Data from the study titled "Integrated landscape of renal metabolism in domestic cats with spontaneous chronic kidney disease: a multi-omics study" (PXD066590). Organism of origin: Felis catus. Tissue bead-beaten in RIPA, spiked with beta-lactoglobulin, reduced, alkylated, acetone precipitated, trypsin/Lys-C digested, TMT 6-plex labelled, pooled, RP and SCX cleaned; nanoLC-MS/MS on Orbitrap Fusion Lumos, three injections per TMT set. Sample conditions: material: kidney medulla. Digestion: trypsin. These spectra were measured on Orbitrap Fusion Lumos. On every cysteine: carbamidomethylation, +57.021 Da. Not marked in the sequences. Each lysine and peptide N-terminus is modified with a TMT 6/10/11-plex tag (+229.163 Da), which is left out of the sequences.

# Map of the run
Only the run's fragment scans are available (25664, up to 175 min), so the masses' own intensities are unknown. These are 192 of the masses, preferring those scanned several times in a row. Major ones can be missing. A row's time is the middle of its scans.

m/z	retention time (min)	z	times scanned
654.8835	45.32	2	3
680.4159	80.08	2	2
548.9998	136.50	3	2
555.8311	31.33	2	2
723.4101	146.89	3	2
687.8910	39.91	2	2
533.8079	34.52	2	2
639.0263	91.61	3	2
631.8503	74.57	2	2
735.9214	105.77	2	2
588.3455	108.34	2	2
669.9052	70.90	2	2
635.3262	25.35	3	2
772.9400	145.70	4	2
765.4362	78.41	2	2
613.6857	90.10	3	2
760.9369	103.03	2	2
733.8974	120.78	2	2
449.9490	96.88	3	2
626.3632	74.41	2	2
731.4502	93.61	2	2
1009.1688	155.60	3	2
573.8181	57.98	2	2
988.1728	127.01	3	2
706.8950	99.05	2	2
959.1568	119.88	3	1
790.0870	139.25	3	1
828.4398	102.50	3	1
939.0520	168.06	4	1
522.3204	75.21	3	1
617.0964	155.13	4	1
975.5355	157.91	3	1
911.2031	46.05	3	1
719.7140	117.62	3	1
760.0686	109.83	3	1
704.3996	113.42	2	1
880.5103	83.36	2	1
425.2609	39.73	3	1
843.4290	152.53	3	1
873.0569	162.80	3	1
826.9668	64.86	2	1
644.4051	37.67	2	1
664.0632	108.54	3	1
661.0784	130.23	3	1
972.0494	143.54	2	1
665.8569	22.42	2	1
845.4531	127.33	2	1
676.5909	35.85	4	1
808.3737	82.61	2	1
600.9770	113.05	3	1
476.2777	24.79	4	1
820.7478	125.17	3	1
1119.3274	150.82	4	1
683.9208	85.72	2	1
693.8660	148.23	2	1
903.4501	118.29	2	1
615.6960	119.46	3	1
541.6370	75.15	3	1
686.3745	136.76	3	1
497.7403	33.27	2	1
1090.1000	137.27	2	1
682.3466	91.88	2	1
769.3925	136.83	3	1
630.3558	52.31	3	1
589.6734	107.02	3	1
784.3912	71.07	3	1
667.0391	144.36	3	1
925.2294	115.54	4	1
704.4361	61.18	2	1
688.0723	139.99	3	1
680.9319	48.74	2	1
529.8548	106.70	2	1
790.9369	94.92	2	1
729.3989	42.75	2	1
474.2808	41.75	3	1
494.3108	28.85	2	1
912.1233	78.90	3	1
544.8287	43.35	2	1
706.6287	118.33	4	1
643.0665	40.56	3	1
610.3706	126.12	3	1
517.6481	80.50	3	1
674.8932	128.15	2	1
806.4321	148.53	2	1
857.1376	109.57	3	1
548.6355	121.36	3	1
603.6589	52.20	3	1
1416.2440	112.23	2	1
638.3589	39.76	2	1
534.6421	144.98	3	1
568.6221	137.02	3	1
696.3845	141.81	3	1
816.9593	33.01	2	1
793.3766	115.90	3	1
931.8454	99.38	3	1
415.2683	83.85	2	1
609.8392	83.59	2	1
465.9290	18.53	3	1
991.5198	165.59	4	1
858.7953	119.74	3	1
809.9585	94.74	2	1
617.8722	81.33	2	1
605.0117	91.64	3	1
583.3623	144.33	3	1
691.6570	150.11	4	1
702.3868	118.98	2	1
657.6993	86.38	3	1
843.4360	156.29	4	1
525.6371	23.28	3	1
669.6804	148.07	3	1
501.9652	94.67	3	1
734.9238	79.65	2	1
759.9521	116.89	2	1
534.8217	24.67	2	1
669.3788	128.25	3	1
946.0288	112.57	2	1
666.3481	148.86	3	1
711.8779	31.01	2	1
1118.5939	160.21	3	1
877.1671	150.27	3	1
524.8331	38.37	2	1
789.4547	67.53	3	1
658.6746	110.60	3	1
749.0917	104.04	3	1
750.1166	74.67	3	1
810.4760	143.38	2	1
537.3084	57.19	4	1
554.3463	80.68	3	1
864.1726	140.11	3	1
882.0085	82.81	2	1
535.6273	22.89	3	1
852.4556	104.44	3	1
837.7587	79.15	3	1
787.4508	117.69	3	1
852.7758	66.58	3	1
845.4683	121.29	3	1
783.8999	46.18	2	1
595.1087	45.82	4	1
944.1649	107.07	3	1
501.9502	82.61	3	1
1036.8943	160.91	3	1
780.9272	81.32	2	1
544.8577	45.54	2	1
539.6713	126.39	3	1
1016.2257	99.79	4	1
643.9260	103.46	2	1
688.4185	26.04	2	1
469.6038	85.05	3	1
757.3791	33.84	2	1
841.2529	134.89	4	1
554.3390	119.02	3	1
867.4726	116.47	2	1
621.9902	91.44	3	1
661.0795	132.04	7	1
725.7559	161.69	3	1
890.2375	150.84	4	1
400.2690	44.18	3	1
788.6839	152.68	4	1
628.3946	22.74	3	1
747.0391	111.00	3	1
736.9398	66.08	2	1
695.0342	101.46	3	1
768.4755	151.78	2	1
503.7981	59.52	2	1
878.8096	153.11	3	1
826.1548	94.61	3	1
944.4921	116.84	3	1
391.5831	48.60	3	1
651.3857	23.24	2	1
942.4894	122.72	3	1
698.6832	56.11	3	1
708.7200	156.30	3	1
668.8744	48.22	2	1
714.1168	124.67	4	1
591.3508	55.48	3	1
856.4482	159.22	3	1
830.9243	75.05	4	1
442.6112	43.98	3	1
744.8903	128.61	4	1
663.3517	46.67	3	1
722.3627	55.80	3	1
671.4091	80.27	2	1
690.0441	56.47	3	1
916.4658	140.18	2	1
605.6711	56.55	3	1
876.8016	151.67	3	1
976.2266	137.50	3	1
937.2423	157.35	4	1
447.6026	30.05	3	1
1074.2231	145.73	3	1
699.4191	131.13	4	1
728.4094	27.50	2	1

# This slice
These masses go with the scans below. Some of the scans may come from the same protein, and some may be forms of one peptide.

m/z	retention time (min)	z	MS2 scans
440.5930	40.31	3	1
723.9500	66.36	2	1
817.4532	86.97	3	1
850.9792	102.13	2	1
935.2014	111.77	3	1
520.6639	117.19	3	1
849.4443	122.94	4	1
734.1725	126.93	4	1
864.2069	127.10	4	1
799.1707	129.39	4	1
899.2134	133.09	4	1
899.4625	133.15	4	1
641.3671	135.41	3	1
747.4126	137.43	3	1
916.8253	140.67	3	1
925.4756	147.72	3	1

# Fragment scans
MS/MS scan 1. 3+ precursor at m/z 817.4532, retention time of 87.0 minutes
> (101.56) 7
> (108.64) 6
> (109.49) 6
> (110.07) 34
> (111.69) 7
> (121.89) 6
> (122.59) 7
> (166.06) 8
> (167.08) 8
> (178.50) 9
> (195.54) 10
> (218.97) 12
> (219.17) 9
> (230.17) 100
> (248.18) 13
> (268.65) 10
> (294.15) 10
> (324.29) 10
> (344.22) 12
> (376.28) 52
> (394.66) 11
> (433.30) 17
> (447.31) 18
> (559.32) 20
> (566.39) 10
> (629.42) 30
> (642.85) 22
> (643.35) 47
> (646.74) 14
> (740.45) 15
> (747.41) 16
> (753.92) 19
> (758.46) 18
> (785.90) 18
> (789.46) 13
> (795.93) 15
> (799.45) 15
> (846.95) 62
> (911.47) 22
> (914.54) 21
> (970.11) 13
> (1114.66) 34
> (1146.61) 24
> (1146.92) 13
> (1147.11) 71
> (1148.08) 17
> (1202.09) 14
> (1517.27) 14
Marked peaks:
  230.17 tag ion
  376.28 y1
  433.30 y2
  629.42 y4
  740.45 y5-H2O
  747.41 b5
  753.92 b9++
  758.46 y5
  795.93 y10++
  846.95 b11++
  911.47 b12++
Best hit: STISEIKECADEPVGK (highly likely)

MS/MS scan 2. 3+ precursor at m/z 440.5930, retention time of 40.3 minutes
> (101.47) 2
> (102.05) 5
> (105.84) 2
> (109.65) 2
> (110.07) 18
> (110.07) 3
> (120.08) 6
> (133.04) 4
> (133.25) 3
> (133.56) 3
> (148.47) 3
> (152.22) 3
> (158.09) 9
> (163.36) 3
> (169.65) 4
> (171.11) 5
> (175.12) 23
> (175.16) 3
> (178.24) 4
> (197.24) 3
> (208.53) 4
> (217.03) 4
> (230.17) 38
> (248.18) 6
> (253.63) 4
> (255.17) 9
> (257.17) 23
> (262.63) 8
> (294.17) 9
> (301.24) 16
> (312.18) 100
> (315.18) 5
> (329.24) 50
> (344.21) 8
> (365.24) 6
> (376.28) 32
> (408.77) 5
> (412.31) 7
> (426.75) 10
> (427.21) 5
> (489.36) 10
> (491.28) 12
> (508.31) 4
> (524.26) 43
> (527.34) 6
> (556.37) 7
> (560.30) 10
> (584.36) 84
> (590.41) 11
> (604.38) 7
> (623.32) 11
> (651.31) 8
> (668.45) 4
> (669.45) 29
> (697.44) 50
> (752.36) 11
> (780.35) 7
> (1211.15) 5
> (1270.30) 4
Marked peaks:
  110.07 imm. H
  158.09 y1-NH3
  171.11 internal GL
  175.12 y1
  230.17 tag ion
  253.63 y4-H2O++
  262.63 y4++
  294.17 y2-H2O
  301.24 a1
  312.18 y2
  329.24 b1
  427.21 y3
  524.26 y4
  527.34 b3
  556.37 a4
  584.36 b4
  623.32 y5
  669.45 a5
  697.44 b5
Best hit: VPTGLVPDHR (almost certain)

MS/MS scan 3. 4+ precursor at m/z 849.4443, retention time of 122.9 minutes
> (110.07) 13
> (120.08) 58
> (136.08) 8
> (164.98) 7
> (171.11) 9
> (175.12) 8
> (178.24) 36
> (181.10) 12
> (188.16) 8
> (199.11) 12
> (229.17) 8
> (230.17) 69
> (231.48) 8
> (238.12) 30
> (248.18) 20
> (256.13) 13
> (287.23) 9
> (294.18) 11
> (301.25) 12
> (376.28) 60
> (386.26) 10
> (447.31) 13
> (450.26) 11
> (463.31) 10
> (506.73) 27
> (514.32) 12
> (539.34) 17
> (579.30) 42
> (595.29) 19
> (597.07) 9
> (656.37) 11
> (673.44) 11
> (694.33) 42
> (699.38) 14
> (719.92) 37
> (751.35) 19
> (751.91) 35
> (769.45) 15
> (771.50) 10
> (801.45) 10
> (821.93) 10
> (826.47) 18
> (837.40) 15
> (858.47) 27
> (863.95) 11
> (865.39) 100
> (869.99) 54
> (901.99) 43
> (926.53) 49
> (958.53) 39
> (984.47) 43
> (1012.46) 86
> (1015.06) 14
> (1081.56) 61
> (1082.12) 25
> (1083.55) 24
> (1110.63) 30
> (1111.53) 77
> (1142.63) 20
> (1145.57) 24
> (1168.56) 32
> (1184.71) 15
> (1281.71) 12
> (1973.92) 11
Marked peaks:
  120.08 imm. F
  136.08 imm. Y
  171.11 internal PT-CO
  181.10 internal PT-H2O
  199.11 internal PT
  230.17 tag ion
  238.12 internal GPT-H2O
  256.13 internal GPT
  376.28 y1
  450.26 b2
  539.34 y2
  579.30 b3
  694.33 b4
  699.38 y3
  719.92 y8-CH4SO++
  751.35 b5
  751.91 y8++
  769.45 y9-CH4SO++
  801.45 y9++
  826.47 y10-CH4SO++
  837.40 a6
  858.47 y10++
  865.39 b6
  869.99 y11-CH4SO++
  901.99 y11++
  926.53 y12-CH4SO++
  958.53 y12++
  984.47 a7
  1012.46 b7
  1015.06 y13++
  1081.56 y7-CH4SO
  1110.63 y16-CH4SO++
  1111.53 b8
  1142.63 y16++
  1145.57 y7
  1168.56 b9
Best hit: GYEN[Deamidated]GNFVGPTIISNVKPTM[Oxidation]TCYK (almost certain)

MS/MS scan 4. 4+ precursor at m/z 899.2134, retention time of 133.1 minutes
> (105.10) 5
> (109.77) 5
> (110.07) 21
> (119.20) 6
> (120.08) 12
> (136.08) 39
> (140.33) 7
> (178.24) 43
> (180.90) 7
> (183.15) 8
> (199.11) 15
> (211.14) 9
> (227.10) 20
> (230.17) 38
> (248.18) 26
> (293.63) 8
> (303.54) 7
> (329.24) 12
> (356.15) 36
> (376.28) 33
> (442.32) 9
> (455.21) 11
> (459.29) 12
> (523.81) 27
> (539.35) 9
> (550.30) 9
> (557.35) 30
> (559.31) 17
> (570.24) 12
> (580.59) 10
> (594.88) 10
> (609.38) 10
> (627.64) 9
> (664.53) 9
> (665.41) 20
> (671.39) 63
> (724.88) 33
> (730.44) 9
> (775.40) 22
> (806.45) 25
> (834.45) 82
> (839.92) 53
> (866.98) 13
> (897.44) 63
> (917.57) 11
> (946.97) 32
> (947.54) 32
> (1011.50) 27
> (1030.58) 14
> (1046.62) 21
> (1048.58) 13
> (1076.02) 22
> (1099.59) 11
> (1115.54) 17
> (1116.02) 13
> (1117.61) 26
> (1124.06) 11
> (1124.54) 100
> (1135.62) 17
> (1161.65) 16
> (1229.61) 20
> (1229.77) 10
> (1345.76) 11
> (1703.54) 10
Marked peaks:
  136.08 imm. Y
  183.15 internal PL-CO
  199.11 internal PE-CO
  211.14 internal PL
  227.10 internal PE
  230.17 tag ion
  329.24 b1
  356.15 internal PEE
  376.28 y1
  442.32 b2
  455.21 internal PEEV
  459.29 y6++
  523.81 y7++
  557.35 b3
  570.24 internal PEEVD
  671.39 b4
  724.88 y11++
  730.44 y4-NH3
  775.40 y12++
  834.45 b5
  839.92 y13++
  897.44 y14++
  917.57 y6
  946.97 y15++
  947.54 b6
  1011.50 y16++
  1030.58 b7-H2O
  1046.62 y7
  1076.02 y17++
  1115.54 y18-H2O++
  1116.02 y18-NH3++
  1117.61 b8-H2O
  1124.54 y18++
  1135.62 b8
  1161.65 y8
  1229.61 y20++
  1345.76 b10
Best hit: VLDNYLTSPLPEEVDETSAEDEGISQRK selected as M+1 (almost certain)

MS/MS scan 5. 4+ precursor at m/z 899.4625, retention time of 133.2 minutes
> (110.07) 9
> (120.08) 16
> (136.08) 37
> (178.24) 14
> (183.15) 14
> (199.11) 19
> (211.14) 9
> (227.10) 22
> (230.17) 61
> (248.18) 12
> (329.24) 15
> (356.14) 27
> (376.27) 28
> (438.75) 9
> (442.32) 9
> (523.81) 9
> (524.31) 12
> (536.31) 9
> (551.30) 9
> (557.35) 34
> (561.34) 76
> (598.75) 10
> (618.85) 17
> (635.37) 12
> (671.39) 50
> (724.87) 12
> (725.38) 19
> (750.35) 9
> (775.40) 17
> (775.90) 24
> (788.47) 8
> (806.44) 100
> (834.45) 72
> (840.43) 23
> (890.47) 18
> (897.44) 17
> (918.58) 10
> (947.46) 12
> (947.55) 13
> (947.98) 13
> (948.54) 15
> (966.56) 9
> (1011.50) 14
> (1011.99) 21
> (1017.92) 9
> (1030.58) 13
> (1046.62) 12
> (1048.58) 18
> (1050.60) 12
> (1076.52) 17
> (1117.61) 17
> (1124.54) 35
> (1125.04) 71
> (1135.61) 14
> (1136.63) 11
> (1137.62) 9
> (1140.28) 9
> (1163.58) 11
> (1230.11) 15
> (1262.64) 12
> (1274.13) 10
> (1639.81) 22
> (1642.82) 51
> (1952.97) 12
Marked peaks:
  136.08 imm. Y
  230.17 tag ion
  329.24 b1
  356.14 internal PEE
  376.27 y1
  442.32 b2
  523.81 y7++
  524.31 y7++ isotope
  557.35 b3
  671.39 b4
  724.87 y11++
  775.40 y12++
  775.90 y12++ isotope
  834.45 b5
  897.44 y14++
  947.55 b6
  1011.50 y16++
  1011.99 y16++ isotope
  1030.58 b7-H2O
  1046.62 y7
  1048.58 b7
  1117.61 b8-H2O
  1124.54 y18++
  1125.04 y18++ isotope
  1135.61 b8
Best hit: VLDNYLTSPLPEEVDETSAEDEGISQRK selected as M+2 (almost certain)

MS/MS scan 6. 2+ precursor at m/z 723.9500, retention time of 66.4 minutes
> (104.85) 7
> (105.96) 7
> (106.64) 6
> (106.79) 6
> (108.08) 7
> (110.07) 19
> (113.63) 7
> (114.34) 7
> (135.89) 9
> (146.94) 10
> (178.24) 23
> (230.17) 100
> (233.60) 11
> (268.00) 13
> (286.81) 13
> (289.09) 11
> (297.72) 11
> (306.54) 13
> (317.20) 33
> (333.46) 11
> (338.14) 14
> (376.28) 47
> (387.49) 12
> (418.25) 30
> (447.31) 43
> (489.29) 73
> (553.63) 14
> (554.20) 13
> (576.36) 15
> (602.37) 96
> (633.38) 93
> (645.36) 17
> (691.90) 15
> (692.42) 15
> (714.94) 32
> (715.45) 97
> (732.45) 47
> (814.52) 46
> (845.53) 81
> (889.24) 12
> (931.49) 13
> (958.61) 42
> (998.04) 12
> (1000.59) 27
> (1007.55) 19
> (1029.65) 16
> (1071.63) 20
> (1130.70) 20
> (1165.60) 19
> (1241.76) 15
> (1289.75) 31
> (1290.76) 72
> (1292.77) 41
Marked peaks:
  230.17 tag ion
  317.20 b1
  376.28 y1
  418.25 b2
  447.31 y2
  489.29 b3
  576.36 y3
  602.37 b4
  633.38 y4
  714.94 precursor-H2O++
  715.45 b5
  732.45 y5
  814.52 b6
  845.53 y6
  958.61 y7
  1000.59 b8
  1029.65 y8
  1071.63 b9
  1130.70 y9
Best hit: STAILVGEAK (almost certain)

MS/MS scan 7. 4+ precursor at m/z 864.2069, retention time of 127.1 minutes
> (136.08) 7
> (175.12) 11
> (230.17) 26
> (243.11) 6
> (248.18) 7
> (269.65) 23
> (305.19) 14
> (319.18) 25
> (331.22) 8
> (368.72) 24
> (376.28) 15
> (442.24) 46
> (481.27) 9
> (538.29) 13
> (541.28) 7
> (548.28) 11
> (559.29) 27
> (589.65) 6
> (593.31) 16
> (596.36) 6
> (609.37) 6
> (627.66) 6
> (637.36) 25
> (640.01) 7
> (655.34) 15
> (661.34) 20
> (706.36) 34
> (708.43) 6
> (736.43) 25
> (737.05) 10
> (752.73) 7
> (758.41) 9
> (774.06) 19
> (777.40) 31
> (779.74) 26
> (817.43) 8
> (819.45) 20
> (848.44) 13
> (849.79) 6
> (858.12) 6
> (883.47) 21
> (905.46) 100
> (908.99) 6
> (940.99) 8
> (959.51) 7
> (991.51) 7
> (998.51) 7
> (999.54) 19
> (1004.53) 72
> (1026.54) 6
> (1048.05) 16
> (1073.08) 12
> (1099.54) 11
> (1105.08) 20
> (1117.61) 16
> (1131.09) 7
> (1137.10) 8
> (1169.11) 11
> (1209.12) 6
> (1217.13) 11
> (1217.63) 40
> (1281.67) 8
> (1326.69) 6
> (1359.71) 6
Marked peaks:
  175.12 y1
  230.17 tag ion
  243.11 internal NQ
  269.65 b3++
  319.18 b4++
  368.72 b5++
  442.24 b6++
  481.27 b2
  538.29 b3
  548.28 b8++
  559.29 y6
  589.65 b12+++
  609.37 a4
  627.66 b13+++
  637.36 b4
  661.34 b14+++
  706.36 y7
  708.43 a5
  736.43 b5
  737.05 b16+++
  777.40 y8
  779.74 b17+++
  817.43 b18+++
  848.44 y9
  883.47 b6
  905.46 y10
  940.99 b13++
  991.51 b14++
  1004.53 y11
  1048.05 b15++
  1105.08 b16++
  1117.61 y12
  1169.11 b17++
  1217.13 b18-NH3++
  1359.71 y14
Best hit: NHGVVM[Oxidation]PDANKENTLNQLVGAAFGAAGQR (almost certain)

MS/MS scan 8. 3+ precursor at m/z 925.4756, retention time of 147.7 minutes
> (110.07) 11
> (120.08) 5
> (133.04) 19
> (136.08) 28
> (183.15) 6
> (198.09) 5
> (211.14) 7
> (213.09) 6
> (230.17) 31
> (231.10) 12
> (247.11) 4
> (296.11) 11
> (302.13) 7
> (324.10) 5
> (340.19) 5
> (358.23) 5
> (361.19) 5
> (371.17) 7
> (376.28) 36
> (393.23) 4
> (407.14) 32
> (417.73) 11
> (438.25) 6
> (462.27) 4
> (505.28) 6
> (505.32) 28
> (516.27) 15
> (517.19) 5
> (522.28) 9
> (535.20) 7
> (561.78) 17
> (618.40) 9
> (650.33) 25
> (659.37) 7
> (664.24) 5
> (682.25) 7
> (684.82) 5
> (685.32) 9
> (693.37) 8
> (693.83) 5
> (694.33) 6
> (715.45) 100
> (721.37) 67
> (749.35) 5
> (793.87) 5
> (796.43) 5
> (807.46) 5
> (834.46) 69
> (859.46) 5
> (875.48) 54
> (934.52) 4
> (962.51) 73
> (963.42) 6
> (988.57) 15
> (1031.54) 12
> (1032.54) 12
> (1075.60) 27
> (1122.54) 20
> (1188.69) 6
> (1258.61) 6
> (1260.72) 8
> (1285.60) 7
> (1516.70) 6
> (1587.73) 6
Marked peaks:
  133.04 imm. C(cam)
  136.08 imm. Y
  183.15 internal PI-CO
  211.14 internal PI
  213.09 internal TE-H2O
  230.17 tag ion
  231.10 internal TE
  296.11 internal CY-CO
  302.13 internal TEA
  324.10 internal CY
  340.19 internal PIE
  358.23 y4++
  371.17 internal LCP
  376.28 y1
  393.23 b1
  438.25 y5++
  505.32 y2
  522.28 b2
  618.40 y3
  650.33 b3
  693.37 a4
  715.45 y4
  721.37 b4
  834.46 b5
  875.48 y5
  934.52 a6
  962.51 b6
  988.57 y6
  1075.60 y7
  1122.54 b7
  1188.69 y8
  1285.60 b8
Best hit: YEQAIQCYTEAISLCPIEK (almost certain)

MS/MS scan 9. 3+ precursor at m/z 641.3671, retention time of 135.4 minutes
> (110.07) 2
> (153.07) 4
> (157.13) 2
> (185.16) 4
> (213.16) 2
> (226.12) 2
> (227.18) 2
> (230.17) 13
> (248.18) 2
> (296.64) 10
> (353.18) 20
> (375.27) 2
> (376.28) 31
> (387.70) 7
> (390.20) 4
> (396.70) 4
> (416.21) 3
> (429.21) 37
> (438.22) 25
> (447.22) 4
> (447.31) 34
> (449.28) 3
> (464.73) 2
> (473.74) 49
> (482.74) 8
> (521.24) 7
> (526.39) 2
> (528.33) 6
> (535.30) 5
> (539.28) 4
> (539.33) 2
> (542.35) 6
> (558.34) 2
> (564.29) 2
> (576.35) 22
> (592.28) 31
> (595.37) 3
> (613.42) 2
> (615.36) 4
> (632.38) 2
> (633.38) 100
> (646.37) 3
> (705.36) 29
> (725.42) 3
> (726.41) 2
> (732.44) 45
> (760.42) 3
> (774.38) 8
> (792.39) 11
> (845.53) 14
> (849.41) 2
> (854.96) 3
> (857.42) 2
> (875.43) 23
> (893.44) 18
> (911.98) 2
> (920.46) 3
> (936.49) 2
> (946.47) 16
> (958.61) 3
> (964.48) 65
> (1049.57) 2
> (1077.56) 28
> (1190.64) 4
Relative to scan 6, this peptide measures about 475.19 Da heavier. Shared peaks include that scan's y1, y2, y3, y4, y5, y6 and y7. Shifted by that mass: that scan's b1 to 792.39 (b5 here), b2 to 893.44 (b6 here), b3 to 964.48 (b7 here), b4 to 1077.56 (b8 here), b5 to 1190.64 (b9 here).
Marked peaks:
  185.16 internal LV-CO
  213.16 internal LV
  227.18 internal IL
  230.17 tag ion
  376.28 y1
  390.20 b1
  447.31 y2
  521.24 b2
  558.34 y3-H2O
  576.35 y3
  592.28 b3
  615.36 y4-H2O
  633.38 y4
  705.36 b4
  732.44 y5
  774.38 b5-H2O
  792.39 b5
  845.53 y6
  875.43 b6-H2O
  893.44 b6
  936.49 a7
  946.47 b7-H2O
  958.61 y7
  964.48 b7
  1049.57 a8
  1077.56 b8
  1190.64 b9
Best hit: CMALSTAILVGEAK (almost certain)

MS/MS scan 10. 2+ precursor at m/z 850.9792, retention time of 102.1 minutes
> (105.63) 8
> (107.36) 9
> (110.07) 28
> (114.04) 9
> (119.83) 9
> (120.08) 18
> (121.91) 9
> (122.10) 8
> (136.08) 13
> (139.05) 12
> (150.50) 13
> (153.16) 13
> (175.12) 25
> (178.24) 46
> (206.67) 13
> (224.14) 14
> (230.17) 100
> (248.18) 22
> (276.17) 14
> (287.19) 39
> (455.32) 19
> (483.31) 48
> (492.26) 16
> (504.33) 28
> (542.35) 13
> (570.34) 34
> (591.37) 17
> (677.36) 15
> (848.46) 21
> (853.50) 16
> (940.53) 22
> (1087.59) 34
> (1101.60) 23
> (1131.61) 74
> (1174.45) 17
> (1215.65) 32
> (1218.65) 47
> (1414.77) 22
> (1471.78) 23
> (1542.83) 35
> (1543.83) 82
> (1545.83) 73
Marked peaks:
  120.08 imm. F
  175.12 y1
  230.17 tag ion
  276.17 y2
  287.19 b1
  455.32 a3
  483.31 b3
  542.35 a4
  570.34 b4
  848.46 y7
  853.50 b7
  940.53 b8
  1087.59 b9
  1131.61 y10
  1215.65 b10
  1218.65 y11
  1414.77 y13
Best hit: GPVSPSVSFQPLTR (almost certain)

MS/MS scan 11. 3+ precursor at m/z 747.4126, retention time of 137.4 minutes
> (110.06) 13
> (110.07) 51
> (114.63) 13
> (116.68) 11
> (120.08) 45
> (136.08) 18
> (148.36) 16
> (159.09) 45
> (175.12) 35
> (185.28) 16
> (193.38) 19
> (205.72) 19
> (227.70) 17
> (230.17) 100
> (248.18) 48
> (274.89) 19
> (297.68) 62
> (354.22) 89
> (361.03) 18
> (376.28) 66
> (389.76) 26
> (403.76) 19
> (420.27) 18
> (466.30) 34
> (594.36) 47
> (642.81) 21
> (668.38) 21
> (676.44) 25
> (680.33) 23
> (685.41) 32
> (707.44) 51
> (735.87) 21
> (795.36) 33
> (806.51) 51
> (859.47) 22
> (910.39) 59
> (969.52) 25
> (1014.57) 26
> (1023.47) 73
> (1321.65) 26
Marked peaks:
  110.07 imm. H
  136.08 imm. Y
  175.12 y1
  230.17 tag ion
  297.68 b3++
  354.22 b4++
  403.76 b5++
  466.30 b2
  594.36 b3
  680.33 y5
  707.44 b4
  795.36 y6
  806.51 b5
  910.39 y7
  1023.47 y8
  1321.65 y11
Best hit: HVQLVLGQLIDDNYLDR (almost certain)

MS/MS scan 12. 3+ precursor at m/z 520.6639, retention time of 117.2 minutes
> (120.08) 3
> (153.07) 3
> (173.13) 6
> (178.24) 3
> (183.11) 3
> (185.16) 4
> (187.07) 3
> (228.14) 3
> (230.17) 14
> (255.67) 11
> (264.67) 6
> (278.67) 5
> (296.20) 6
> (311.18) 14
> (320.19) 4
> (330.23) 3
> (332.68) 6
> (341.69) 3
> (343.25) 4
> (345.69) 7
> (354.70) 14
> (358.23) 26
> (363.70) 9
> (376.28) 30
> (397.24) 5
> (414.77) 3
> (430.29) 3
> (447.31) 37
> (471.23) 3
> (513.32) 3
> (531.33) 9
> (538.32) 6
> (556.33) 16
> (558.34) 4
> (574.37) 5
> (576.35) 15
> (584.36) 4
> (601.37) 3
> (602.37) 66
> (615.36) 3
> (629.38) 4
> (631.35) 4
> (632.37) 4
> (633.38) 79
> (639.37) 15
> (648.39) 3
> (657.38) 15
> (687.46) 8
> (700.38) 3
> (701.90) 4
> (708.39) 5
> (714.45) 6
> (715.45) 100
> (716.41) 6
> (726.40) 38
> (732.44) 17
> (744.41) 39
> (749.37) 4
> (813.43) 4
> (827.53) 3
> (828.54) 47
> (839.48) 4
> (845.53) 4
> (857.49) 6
Compared with scan 6, the neutral mass is about 113.08 Da heavier. Recurring here: that scan's y1, y2, y3, y4, y5 and y6. Moved by the same mass: scan 6's b1 to 430.29 (b2 here), b2 to 531.33 (b3 here), b3 to 602.37 (b4 here), b4 to 715.45 (b5 here), b5 to 828.54 (b6 here).
Marked peaks:
  187.07 internal GE
  230.17 tag ion
  343.25 b1
  376.28 y1
  430.29 b2
  447.31 y2
  513.32 b3-H2O
  531.33 b3
  558.34 y3-H2O
  574.37 a4
  576.35 y3
  584.36 b4-H2O
  602.37 b4
  615.36 y4-H2O
  633.38 y4
  687.46 a5
  715.45 b5
  732.44 y5
  828.54 b6
  845.53 y6
Best hit: LSTAILVGEAK (almost certain)

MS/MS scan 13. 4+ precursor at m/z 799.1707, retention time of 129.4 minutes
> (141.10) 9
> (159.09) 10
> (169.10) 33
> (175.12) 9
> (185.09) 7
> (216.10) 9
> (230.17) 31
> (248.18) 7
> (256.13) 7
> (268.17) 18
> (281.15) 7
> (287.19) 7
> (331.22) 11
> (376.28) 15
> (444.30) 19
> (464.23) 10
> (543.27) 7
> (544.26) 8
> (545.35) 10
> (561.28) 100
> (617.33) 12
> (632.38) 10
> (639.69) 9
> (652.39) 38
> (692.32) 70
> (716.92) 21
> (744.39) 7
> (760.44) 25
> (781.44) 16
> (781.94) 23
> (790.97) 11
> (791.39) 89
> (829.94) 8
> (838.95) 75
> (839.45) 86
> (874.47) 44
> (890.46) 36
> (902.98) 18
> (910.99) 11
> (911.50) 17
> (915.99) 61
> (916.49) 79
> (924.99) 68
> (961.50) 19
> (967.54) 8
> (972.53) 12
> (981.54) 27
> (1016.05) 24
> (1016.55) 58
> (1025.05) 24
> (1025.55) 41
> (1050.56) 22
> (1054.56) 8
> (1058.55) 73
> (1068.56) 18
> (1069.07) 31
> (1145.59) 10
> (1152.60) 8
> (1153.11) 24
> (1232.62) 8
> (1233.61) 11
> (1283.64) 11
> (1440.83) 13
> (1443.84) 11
Marked peaks:
  141.10 internal PA-CO
  159.09 imm. W
  169.10 internal PA
  175.12 y1
  185.09 internal SP
  216.10 internal SQ
  230.17 tag ion
  256.13 internal SPA
  268.17 internal PAV
  281.15 y5++
  331.22 b1
  444.30 b2
  464.23 y4
  543.27 y5-H2O
  544.26 y5-NH3
  545.35 b3
  561.28 y5
  632.38 b4
  652.39 b7++
  692.32 y6
  716.92 b8++
  760.44 b5
  781.44 b9++
  781.94 b9++ isotope
  791.39 y7
  829.94 b10-H2O++
  838.95 b10++
  839.45 b10++ isotope
  874.47 b11++
  890.46 y8
  915.99 b12-H2O++
  916.49 b12-H2O++ isotope
  924.99 b12++
  961.50 y9
  972.53 b13-H2O++
  981.54 b13++
  1016.05 b14-H2O++
  1016.55 b14-NH3++
  1025.05 b14++
  1025.55 b14++ isotope
  1058.55 y10
  1068.56 b15++
  1069.07 b15++ isotope
  1145.59 y11
  1152.60 b17++
  1232.62 y12
  1233.61 y12 isotope
Best hit: TITSQWKEEDATLSSPAVVMPTMGR (almost certain)

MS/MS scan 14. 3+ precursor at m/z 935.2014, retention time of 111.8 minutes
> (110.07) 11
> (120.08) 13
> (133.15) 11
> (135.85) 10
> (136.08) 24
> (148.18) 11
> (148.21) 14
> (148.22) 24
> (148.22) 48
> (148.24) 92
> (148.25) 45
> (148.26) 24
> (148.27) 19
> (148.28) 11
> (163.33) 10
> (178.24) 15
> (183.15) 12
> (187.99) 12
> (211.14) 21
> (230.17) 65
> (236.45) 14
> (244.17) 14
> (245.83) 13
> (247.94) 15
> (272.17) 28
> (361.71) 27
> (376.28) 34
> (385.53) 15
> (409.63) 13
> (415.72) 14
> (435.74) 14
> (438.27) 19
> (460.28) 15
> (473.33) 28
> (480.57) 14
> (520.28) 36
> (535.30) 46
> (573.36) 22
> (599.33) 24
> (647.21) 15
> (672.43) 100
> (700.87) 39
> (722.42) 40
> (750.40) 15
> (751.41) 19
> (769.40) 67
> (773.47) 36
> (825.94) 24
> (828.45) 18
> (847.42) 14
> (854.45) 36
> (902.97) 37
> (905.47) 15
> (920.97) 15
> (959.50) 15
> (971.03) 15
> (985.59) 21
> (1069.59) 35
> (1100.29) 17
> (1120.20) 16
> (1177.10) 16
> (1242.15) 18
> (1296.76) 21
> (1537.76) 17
Marked peaks:
  230.17 tag ion
  376.28 y1
  535.30 b8++
  599.33 b9++
  672.43 y4
  769.40 b13++
  773.47 y5
  825.94 b14++
  854.45 b15++
  1069.59 b8
Best hit: NLRVNAGDQPGADLGPLITPQAK (highly likely)

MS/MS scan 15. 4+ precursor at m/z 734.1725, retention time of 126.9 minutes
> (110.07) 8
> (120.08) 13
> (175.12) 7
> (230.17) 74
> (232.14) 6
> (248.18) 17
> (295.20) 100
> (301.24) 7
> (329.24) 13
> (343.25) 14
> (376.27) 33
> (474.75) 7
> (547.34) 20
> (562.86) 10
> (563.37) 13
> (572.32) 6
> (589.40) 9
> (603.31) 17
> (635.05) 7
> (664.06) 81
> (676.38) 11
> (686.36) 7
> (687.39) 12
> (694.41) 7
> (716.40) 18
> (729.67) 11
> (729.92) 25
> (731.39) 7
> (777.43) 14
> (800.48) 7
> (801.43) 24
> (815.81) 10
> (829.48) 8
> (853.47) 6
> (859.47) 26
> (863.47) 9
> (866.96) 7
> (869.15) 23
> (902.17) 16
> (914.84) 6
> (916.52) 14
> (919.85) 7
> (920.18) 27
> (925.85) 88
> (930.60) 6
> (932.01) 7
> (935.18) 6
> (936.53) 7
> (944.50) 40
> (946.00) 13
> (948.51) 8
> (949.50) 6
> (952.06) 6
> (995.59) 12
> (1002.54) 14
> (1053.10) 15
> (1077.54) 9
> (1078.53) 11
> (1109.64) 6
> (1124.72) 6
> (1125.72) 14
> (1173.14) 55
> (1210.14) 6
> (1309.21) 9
Marked peaks:
  230.17 tag ion
  295.20 y3++
  301.24 a1
  329.24 b1
  376.27 y1
  589.40 y3
  603.31 b3
  635.05 y14+++
  664.06 y15+++
  687.39 y4-NH3
  694.41 y11++
  716.40 b4
  729.67 precursor-H2O++++
  729.92 precursor-NH3++++
  800.48 y5-NH3
  815.81 y19+++
  829.48 b5
  853.47 b20+++
  866.96 b12++
  869.15 y20+++
  930.60 y6
  944.50 b6
  946.00 b14++
  952.06 y14++
  995.59 y15++
  1002.54 b15++
  1053.10 y16++
  1109.64 y17++
  1173.14 b18++
Best hit: VCNLIDSGTKEGASILLDGRK (almost certain)

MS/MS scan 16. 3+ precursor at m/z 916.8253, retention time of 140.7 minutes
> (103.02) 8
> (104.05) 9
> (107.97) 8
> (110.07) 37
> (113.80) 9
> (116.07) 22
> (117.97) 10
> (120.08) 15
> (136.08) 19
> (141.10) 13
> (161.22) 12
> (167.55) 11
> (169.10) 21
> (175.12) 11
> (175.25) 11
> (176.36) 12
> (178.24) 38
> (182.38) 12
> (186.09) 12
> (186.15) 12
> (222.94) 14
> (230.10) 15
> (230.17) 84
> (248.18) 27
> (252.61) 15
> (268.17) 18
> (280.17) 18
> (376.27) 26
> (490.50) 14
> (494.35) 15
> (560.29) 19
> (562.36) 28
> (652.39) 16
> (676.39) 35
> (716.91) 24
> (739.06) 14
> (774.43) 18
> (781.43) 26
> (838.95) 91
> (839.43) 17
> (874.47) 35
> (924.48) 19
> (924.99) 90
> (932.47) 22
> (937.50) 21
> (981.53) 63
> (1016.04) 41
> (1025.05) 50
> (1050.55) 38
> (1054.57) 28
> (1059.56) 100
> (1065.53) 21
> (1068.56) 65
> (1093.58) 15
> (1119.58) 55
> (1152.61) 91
Relative to scan 13, the neutral mass is about 445.20 Da lighter. Shared peaks include scan 13's b9++, b10++, b11++, b12++, b13++, b14++, b15++ and b17++.
Marked peaks:
  104.05 imm. M
  116.07 y1
  141.10 internal PA-CO
  169.10 internal PA
  230.17 tag ion
  268.17 internal PAV
  652.39 b7++
  716.91 b8++
  781.43 b9++
  838.95 b10++
  874.47 b11++
  924.99 b12++
  981.53 b13++
  1016.04 b14-H2O++
  1025.05 b14++
  1054.57 y11-H2O
  1059.56 b15-H2O++
  1068.56 b15++
  1152.61 b17++
Best hit: TITSQWKEEDATLSSPAVVMP (almost certain)

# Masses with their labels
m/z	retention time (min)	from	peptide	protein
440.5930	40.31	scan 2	VPTGLVPDHR	MAVS
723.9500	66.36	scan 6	STAILVGEAK	ALDH6A1
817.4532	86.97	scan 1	STISEIKECADEPVGK	GLG1
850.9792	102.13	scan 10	GPVSPSVSFQPLTR	MAVS
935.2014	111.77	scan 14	NLRVNAGDQPGADLGPLITPQAK	ALDH6A1
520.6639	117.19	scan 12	LSTAILVGEAK	ALDH6A1
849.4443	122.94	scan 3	GYEN[Deamidated]GNFVGPTIISNVKPTM[Oxidation]TCYK	ALDH6A1
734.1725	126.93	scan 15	VCNLIDSGTKEGASILLDGRK	ALDH6A1
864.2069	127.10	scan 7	NHGVVM[Oxidation]PDANKENTLNQLVGAAFGAAGQR	ALDH6A1
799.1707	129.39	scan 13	TITSQWKEEDATLSSPAVVMPTMGR	ALDH6A1
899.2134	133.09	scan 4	VLDNYLTSPLPEEVDETSAEDEGISQRK selected as M+1	CLIC1
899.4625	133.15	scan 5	VLDNYLTSPLPEEVDETSAEDEGISQRK selected as M+2	CLIC1
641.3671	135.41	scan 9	CMALSTAILVGEAK	ALDH6A1
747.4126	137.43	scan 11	HVQLVLGQLIDDNYLDR	UFL1
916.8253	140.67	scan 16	TITSQWKEEDATLSSPAVVMP	ALDH6A1
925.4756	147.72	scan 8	YEQAIQCYTEAISLCPIEK	TOMM70

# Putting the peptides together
- Scans 2 and 10: 2 peptides of Caspase recruitment domain-containing protein (MAVS, A0ABI8AKZ1). These scans cover residues 358-371 and 483-492 of its 662 residues.
- Scans 3, 6, 7, 9, 12, 13, 14, 15 and 16: 9 peptides of methylmalonate-semialdehyde dehydrogenase (CoA acylating) (ALDH6A1, A0ABI8AAA9). These scans cover residues 323-365, 377-399, 402-422, 427-450 and 546-570 of its 570 residues.